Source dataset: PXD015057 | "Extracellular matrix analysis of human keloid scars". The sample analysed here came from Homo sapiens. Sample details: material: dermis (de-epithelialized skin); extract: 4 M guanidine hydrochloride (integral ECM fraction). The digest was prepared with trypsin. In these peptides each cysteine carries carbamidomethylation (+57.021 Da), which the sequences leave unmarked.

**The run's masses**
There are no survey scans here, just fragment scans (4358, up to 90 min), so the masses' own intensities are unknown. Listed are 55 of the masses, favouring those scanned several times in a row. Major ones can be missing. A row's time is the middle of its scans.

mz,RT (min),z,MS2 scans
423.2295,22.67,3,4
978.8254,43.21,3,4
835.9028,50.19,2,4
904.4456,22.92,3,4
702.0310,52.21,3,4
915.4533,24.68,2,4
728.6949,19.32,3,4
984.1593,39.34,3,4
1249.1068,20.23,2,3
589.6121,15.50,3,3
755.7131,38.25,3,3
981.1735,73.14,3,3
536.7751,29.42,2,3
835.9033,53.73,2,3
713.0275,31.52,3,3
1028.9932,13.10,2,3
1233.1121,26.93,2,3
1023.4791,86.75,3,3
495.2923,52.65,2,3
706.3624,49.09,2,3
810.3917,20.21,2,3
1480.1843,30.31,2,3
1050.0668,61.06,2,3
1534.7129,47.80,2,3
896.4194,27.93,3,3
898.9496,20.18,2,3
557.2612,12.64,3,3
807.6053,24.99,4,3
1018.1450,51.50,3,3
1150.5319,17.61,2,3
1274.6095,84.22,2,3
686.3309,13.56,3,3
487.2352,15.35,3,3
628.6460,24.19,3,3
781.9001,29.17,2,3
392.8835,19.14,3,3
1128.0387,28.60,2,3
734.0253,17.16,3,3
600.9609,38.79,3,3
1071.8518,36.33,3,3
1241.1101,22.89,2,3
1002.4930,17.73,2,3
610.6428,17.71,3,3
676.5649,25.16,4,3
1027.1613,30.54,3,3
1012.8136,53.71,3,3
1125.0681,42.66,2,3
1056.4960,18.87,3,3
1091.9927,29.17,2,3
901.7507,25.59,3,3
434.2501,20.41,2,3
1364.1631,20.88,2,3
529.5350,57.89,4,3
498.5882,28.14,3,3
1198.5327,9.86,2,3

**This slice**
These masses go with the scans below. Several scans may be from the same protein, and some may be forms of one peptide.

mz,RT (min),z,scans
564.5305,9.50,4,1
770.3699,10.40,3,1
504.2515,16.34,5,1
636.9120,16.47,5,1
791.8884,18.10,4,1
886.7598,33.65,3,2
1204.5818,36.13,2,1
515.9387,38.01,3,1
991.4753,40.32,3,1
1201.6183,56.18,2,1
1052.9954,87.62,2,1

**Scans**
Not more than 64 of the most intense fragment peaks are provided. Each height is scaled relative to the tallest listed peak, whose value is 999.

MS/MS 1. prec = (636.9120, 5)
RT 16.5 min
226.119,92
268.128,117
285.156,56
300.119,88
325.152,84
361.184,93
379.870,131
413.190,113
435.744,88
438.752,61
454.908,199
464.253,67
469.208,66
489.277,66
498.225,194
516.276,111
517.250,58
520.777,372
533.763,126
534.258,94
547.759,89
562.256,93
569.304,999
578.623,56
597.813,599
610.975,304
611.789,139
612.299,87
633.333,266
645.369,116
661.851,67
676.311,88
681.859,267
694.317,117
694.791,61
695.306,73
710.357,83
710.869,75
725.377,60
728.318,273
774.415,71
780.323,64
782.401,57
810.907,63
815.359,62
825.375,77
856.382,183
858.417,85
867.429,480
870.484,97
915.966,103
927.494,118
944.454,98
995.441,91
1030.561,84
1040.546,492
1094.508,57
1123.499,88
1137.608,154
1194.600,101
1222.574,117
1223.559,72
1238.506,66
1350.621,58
Plausible peptides:
1. GAP(ox)GEKGEGGPP(ox)GVAGPP(ox)GGSGPAGPP(ox)GPQGVKGER	about even
Ions assigned:
226.119  internal PQ
268.128  internal GPP(ox)
285.156  internal QGV
300.119  internal P(ox)GE
325.152  internal GGPP(ox)
361.184  y3
379.870  y11 3+
435.744  y8 2+
454.908  y14 3+
464.253  y9 2+
489.277  y4
520.777  y10 2+
562.256  b13 2+
569.304  y11 2+
578.623  y19 3+
597.813  y12 2+
610.975  y20 3+
611.789  b14 2+
633.333  y13 2+
645.369  y6
681.859  y14 2+
782.401  y17 2+
810.907  y18 2+
856.382  b10
858.417  y19-H2O 2+
867.429  y19 2+
870.484  y8
915.966  y20 2+
927.494  y9
944.454  y21 2+
1040.546  y10
1123.499  b13
1137.608  y11
1222.574  b14
1350.621  b16

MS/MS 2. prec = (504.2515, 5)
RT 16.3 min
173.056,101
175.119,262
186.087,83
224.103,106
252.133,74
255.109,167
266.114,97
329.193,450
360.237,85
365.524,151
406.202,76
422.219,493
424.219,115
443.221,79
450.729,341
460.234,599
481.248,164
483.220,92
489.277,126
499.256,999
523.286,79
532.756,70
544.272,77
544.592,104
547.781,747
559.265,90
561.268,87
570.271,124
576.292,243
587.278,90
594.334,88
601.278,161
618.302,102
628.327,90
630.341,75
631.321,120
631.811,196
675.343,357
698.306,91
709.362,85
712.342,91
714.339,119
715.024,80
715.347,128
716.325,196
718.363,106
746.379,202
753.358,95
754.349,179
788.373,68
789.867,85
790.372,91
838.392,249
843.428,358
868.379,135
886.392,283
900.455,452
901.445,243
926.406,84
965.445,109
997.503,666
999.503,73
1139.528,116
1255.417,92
Plausible peptides:
1. GETGAPGLKGENGLPGENGAPGPMGPR	highly likely
Ions assigned:
175.119  y1
252.133  internal PGP
329.193  y3
460.234  y4
499.256  b11 2+
532.756  y11-H2O 2+
561.268  y12-H2O 2+
570.271  y12 2+
675.343  y14 2+
709.362  b16-H2O 2+
718.363  b16 2+
997.503  b11
1139.528  y12

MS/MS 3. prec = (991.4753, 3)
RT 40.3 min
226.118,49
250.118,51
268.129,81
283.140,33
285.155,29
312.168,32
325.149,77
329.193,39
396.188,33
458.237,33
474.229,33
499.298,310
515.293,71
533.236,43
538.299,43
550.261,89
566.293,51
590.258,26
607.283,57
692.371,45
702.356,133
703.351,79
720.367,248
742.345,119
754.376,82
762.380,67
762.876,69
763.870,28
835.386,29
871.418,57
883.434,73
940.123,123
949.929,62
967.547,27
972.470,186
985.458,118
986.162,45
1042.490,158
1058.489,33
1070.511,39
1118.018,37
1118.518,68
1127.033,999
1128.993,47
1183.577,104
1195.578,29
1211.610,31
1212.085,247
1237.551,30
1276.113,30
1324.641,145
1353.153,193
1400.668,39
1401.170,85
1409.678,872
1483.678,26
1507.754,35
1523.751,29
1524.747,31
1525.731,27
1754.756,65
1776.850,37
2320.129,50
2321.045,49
Plausible peptides:
1. GPP(ox)GPQGLP(ox)GLAGTAGEP(ox)GRDGNP(ox)GSDGLPGR	more likely than not
Ions assigned:
226.118  internal PQ
250.118  b3-H2O
268.129  b3
283.140  internal GPQ
312.168  y3-NH3
325.149  b4
329.193  y3
396.188  internal P(ox)GPQ
499.298  y5
533.236  b6-NH3
550.261  b6
566.293  internal P(ox)GPQGL
590.258  b7-NH3
607.283  b7
692.371  a8
702.356  b8-H2O
703.351  b8-NH3
720.367  b8
742.345  y15 2+
835.386  y17 2+
871.418  y9
949.929  y20 2+
972.470  y31 3+
985.458  y10
1042.490  y11
1070.511  y23 2+
1118.018  y24-H2O 2+
1118.518  y24-NH3 2+
1127.033  y24 2+
1183.577  y25 2+
1212.085  y26 2+
1237.551  b27 2+
1276.113  y27 2+
1324.641  y28 2+
1353.153  y29 2+
1400.668  y30-H2O 2+
1401.170  y30-NH3 2+
1409.678  y30 2+
1483.678  y15

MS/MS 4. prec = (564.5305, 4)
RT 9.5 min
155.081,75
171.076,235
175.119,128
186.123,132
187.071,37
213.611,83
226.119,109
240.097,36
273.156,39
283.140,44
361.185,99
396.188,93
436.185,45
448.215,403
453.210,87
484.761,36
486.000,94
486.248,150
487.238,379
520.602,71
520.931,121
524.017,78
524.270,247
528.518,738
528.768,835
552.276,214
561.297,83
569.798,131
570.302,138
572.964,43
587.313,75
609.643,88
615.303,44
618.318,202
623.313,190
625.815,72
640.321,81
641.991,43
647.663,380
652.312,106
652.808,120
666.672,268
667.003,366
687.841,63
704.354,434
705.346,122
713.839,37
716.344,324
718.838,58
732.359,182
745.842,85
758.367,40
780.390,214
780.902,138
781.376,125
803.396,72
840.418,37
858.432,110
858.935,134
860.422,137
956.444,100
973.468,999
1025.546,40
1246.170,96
Plausible peptides:
1. GSP(ox)GPQGVKGESGKP(ox)GANGLSGER	more likely than not
Ions assigned:
155.081  internal GP
171.076  internal P(ox)G
175.119  y1
186.123  internal KG
187.071  internal GE
226.119  internal PQ
240.097  b3-H2O
273.156  internal SGK
283.140  internal GPQ
361.185  y3
396.188  internal P(ox)GPQ
448.215  y4
453.210  internal P(ox)GPQG
487.238  y10 2+
520.602  y16 3+
520.931  y16 3+ isotope
528.518  y22 4+
528.768  y22 4+ isotope
552.276  internal P(ox)GPQGV
561.297  y5
618.318  y6
623.313  y13 2+
647.663  y20 3+
666.672  y21 3+
667.003  y21 3+ isotope
687.841  y14 2+
704.354  y22 3+
716.344  y15 2+
732.359  y7
780.390  y16 2+
803.396  y8
858.432  y18 2+
858.935  y18 2+ isotope
860.422  y9
956.444  y10-NH3
973.468  y10

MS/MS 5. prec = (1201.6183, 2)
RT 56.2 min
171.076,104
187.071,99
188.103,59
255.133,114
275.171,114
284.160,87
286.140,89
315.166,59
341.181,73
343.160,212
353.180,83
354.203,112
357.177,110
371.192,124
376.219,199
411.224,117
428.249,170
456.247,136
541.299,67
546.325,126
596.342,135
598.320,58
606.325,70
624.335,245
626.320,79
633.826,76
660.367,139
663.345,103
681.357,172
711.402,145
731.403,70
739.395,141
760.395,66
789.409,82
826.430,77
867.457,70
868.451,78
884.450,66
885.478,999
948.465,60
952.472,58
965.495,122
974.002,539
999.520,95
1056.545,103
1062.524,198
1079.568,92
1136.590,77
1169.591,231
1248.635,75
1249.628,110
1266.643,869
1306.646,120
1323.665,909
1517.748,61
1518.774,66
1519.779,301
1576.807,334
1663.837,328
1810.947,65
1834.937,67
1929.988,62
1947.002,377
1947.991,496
Plausible peptides:
1. GEVGLP(ox)GLSGPVGPP(ox)GNPGANGLTGAK	more likely than not
Ions assigned:
171.076  internal P(ox)G
187.071  b2
275.171  y3
284.160  internal GLP(ox)
286.140  b3
315.166  a4
341.181  internal GLP(ox)G
343.160  b4
371.192  internal P(ox)GLS
376.219  y4
428.249  a5
456.247  b5
546.325  y6
598.320  a7
626.320  b7
633.826  y14 2+
660.367  y7
711.402  a8
731.403  y8
739.395  b8
760.395  y17 2+
826.430  b9
868.451  y10-NH3
885.478  y10
965.495  y22-NH3 2+
974.002  y22 2+
999.520  y11
1056.545  y12
1079.568  b12
1136.590  b13
1169.591  y13
1248.635  y14-H2O
1249.628  y14-NH3
1266.643  y14
1306.646  y15-NH3
1323.665  y15
1517.748  b17
1519.779  y17
1576.807  y18
1663.837  y19
1947.002  y22
1947.991  y22 isotope

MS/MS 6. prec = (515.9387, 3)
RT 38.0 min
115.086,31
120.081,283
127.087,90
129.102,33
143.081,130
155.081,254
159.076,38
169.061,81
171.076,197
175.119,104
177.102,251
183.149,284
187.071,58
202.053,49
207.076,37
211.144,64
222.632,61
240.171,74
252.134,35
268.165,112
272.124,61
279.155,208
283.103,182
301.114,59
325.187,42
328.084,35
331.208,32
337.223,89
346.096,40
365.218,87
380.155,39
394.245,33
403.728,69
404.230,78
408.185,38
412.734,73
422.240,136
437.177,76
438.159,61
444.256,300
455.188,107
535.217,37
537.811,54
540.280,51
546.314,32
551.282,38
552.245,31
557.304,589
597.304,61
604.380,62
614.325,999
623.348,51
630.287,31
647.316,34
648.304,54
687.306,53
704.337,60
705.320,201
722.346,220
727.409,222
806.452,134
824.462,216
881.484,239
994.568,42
Plausible peptides:
1. EGNPGPLGPIGP(ox)P(ox)GVR	highly likely
Ions assigned:
127.087  internal PG-CO
143.081  internal GP(ox)-CO
155.081  internal PG
159.076  a2
169.061  b2-H2O
171.076  internal GP(ox)
175.119  y1
183.149  internal PL-CO
187.071  b2
211.144  internal PL
222.632  y4 2+
252.134  internal PGP
268.165  internal GPL
279.155  y5 2+
283.103  b3-H2O
301.114  b3
325.187  internal GPLG
331.208  y3
365.218  internal PGPL
380.155  b4-H2O
412.734  y8 2+
422.240  internal PGPLG
437.177  b5-H2O
438.159  b5-NH3
444.256  y4
455.188  b5
535.217  b6-NH3
540.280  y5-NH3
546.314  y11 2+
551.282  internal PIGP(ox)P(ox)G
552.245  b6
557.304  y5
597.304  y6-NH3
614.325  y6
623.348  y13 2+
647.316  b7-H2O
648.304  b7-NH3
704.337  b8-H2O
705.320  b8-NH3
722.346  b8
727.409  y7
824.462  y8
881.484  y9
994.568  y10

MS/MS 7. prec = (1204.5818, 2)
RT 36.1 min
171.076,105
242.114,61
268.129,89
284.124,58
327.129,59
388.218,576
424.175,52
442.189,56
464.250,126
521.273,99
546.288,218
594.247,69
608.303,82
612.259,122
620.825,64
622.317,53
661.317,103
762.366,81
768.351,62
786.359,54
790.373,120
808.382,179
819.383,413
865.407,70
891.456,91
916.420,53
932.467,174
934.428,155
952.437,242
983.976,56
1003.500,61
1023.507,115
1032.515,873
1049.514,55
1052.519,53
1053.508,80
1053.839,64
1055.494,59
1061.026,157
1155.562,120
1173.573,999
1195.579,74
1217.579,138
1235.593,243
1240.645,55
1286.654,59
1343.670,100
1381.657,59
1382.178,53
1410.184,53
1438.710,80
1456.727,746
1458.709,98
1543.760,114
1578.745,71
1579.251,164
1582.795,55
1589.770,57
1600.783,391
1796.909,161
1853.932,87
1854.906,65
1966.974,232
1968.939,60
Plausible peptides:
1. GETGPP(ox)GPVGSP(ox)GLP(ox)GAIGTDGTP(ox)GAK	more likely than not
Ions assigned:
171.076  internal P(ox)G
242.114  internal P(ox)GA
268.129  internal GPP(ox)
327.129  b4-H2O
388.218  y4
442.189  b5
464.250  internal PP(ox)GPV
521.273  internal PP(ox)GPVG
546.288  y6
594.247  b7-H2O
612.259  b7
661.317  y7
762.366  y8
790.373  b9-H2O
808.382  b9
819.383  y9
865.407  b10
932.467  y10
934.428  b11-H2O
952.437  b11
1003.500  y11
1023.507  y23-H2O 2+
1032.515  y23 2+
1052.519  y24-NH3 2+
1061.026  y24 2+
1155.562  y13-H2O
1173.573  y13
1195.579  prec-H2O 2+
1217.579  b14-H2O
1235.593  b14
1286.654  y14
1343.670  y15
1438.710  y16-H2O
1456.727  y16
1543.760  y17
1589.770  b18
1600.783  y18
1796.909  y20
1853.932  y21
1966.974  y22

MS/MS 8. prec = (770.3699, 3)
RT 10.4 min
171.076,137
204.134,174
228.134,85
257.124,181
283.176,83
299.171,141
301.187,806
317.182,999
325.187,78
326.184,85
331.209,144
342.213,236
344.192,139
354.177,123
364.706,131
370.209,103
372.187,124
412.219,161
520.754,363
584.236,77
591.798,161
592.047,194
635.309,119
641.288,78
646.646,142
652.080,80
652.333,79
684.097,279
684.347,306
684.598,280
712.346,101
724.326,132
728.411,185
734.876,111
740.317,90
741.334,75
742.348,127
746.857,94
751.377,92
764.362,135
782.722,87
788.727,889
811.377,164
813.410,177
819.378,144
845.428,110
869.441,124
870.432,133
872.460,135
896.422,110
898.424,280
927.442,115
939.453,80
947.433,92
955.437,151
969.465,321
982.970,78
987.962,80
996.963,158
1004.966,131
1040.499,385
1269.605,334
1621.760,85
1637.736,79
Plausible peptides:
1. GGLGSP(ox)GP(ox)KGDKGEP(ox)GGPGADGVP(ox)GK	less likely
2. GGLGSP(ox)GP(ox)KGDKGEP(ox)GGP(ox)GADGVPGK	less likely
Too few site-determining ions to place the modification firmly.
Ions assigned for the first candidate:
204.134  y2
228.134  b3
299.171  y3-H2O
317.182  y3
344.192  a5
354.177  b5-H2O
372.187  b5
412.219  internal P(ox)GP(ox)K
520.754  y12 2+
635.309  b14 2+
764.362  prec-H2O 3+
813.410  y9
870.432  y10
947.433  b22 2+
969.465  y21 2+
987.962  b23-H2O 2+
996.963  b23 2+
1040.499  y12
1269.605  b14

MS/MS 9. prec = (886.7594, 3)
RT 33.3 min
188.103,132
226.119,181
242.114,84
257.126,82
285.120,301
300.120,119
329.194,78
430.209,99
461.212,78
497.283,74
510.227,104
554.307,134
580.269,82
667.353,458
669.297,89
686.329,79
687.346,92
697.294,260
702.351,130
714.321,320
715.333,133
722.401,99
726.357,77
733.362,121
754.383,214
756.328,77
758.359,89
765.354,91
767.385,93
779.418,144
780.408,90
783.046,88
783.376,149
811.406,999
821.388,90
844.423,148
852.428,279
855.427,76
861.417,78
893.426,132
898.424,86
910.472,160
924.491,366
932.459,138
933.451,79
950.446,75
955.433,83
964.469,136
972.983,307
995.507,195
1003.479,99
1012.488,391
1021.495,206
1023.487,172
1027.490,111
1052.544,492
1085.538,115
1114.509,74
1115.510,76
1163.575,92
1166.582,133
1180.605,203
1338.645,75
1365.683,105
Plausible peptides:
1. GFP(ox)GNPGAPGSP(ox)GPAGQQGAIGSP(ox)GPAGPR	less likely
2. GFPGNP(ox)GAPGSP(ox)GPAGQQGAIGSP(ox)GPAGPR	less likely
Too few site-determining ions to place the modification firmly.
Ions assigned for the first candidate:
226.119  internal PGA
242.114  internal PGS
257.126  internal QQ
285.120  internal P(ox)GN
329.194  y3
497.283  y5
510.227  internal P(ox)GNPGA
554.307  y6
667.353  y7
686.329  a8
697.294  b8-NH3
714.321  b8
754.383  y8
767.385  y17 2+
811.406  y9
852.428  y19 2+
924.491  y10
955.433  b11
964.469  y22-NH3 2+
972.983  y22 2+
1052.544  y12
1085.538  y25 2+
1163.575  y13-NH3
1180.605  y13
1365.683  y15

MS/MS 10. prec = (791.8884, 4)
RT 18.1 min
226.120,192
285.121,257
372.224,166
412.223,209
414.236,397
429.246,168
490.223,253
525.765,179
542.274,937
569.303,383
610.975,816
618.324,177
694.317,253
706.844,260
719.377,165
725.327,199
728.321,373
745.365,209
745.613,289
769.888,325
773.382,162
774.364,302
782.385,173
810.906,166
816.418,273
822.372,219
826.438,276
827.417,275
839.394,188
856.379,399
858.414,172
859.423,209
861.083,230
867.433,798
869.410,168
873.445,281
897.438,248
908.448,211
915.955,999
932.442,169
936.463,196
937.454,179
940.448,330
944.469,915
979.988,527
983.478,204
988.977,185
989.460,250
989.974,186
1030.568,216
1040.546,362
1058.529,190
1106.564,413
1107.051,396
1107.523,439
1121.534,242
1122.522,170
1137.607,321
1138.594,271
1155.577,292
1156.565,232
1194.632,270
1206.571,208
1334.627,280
Plausible peptides:
1. GAP(ox)GEKGEGGPPGVAGPP(ox)GGSGPAGPP(ox)GPQGVKGER	less likely
Ions assigned:
226.120  internal PQ
414.236  internal VKGE
569.303  y11 2+
610.975  y20 3+
745.365  y16-NH3 2+
773.382  y17-H2O 2+
782.385  y17 2+
810.906  y18 2+
856.379  b10
858.414  y19-H2O 2+
867.433  y19 2+
915.955  y20 2+
944.469  y21 2+
979.988  y22 2+
1040.546  y10
1106.564  y25 2+
1107.523  b13
1137.607  y11
1194.632  y12
1206.571  b14
1334.627  b16

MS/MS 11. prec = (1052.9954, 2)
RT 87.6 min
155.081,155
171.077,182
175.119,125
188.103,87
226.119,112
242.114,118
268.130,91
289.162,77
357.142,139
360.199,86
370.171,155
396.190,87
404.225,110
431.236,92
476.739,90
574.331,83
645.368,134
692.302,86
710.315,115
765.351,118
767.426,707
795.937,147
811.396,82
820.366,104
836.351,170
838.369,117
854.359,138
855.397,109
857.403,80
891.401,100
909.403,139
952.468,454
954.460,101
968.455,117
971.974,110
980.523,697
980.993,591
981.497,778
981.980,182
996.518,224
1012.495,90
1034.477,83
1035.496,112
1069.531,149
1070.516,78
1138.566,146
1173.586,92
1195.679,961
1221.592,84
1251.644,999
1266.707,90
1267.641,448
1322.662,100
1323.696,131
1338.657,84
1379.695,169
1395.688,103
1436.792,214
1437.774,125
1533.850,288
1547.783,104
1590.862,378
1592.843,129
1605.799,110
Plausible peptides: no reliable match

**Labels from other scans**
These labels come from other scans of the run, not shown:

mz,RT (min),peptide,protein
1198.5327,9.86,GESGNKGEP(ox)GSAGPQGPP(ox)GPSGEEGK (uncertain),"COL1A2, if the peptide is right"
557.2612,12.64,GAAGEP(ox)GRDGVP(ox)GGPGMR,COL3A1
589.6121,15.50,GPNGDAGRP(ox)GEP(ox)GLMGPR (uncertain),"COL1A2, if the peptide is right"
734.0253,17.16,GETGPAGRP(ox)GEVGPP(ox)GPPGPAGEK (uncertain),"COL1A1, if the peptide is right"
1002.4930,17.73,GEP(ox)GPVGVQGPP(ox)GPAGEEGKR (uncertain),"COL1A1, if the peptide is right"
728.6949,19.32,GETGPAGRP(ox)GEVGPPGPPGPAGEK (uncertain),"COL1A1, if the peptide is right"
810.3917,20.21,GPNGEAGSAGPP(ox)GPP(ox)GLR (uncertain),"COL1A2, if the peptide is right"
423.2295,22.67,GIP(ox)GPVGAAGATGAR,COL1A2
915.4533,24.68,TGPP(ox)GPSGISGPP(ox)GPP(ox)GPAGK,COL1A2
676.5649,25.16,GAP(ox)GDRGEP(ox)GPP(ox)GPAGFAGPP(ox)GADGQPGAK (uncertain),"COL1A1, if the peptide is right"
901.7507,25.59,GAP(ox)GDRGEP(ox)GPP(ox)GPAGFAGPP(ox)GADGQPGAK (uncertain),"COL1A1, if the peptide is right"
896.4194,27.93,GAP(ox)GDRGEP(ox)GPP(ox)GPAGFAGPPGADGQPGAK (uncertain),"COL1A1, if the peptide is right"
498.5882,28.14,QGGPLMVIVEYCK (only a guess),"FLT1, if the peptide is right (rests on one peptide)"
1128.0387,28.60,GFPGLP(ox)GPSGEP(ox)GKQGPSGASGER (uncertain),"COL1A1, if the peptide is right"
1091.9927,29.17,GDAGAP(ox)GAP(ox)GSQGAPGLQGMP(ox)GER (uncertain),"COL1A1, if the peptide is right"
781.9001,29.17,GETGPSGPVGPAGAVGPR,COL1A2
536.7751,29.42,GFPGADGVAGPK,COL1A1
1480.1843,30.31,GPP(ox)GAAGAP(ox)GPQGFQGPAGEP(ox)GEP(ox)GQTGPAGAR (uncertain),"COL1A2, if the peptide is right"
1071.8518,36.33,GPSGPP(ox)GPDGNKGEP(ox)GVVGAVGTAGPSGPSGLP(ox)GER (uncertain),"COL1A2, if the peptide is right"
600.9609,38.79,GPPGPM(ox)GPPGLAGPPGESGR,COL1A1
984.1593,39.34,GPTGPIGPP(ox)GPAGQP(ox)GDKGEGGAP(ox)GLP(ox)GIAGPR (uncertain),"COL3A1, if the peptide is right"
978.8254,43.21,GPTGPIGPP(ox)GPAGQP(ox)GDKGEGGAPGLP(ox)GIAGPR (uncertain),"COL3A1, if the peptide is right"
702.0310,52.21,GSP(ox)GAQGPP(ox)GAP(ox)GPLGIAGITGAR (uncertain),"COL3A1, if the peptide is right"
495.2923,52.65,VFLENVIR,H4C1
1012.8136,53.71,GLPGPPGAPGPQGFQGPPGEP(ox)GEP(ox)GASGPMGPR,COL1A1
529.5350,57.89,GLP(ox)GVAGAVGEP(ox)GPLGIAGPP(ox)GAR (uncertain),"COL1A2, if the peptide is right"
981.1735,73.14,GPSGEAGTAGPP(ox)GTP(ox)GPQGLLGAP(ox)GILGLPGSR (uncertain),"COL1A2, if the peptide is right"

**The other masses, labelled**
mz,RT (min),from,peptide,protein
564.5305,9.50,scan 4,GSP(ox)GPQGVKGESGKP(ox)GANGLSGER (uncertain),"COL3A1, if the peptide is right"
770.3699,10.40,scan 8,GGLGSP(ox)GP(ox)KGDKGEP(ox)GGPGADGVP(ox)GK (only a guess),"COL3A1, if the peptide is right"
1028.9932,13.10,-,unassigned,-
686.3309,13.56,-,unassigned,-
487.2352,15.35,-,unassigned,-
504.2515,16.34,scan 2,GETGAPGLKGENGLPGENGAPGPMGPR,COL3A1
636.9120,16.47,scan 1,GAP(ox)GEKGEGGPP(ox)GVAGPP(ox)GGSGPAGPP(ox)GPQGVKGER (uncertain),"COL3A1, if the peptide is right"
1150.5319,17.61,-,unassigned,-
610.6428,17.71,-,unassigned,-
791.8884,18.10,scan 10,GAP(ox)GEKGEGGPPGVAGPP(ox)GGSGPAGPP(ox)GPQGVKGER (only a guess),"COL3A1, if the peptide is right"
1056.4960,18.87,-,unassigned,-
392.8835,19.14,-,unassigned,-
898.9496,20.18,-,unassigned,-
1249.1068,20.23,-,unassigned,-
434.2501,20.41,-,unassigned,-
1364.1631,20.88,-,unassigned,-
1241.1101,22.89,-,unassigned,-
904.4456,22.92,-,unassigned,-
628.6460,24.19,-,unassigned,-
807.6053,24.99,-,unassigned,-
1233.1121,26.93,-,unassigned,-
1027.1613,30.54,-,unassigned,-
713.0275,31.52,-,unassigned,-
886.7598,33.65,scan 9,GFP(ox)GNPGAPGSP(ox)GPAGQQGAIGSP(ox)GPAGPR (only a guess),"COL3A1, if the peptide is right"
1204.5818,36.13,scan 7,GETGPP(ox)GPVGSP(ox)GLP(ox)GAIGTDGTP(ox)GAK (uncertain),"COL5A2, if the peptide is right"
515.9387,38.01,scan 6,EGNPGPLGPIGP(ox)P(ox)GVR,COL5A2
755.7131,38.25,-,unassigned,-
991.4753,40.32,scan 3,GPP(ox)GPQGLP(ox)GLAGTAGEP(ox)GRDGNP(ox)GSDGLPGR (uncertain),"COL3A1, if the peptide is right"
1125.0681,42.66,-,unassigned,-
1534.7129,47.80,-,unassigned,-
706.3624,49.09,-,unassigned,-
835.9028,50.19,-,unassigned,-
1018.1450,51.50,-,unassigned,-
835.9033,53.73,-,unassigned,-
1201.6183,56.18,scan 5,GEVGLP(ox)GLSGPVGPP(ox)GNPGANGLTGAK (uncertain),"COL1A2, if the peptide is right"
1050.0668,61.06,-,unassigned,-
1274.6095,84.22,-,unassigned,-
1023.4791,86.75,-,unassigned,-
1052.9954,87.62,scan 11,unassigned,-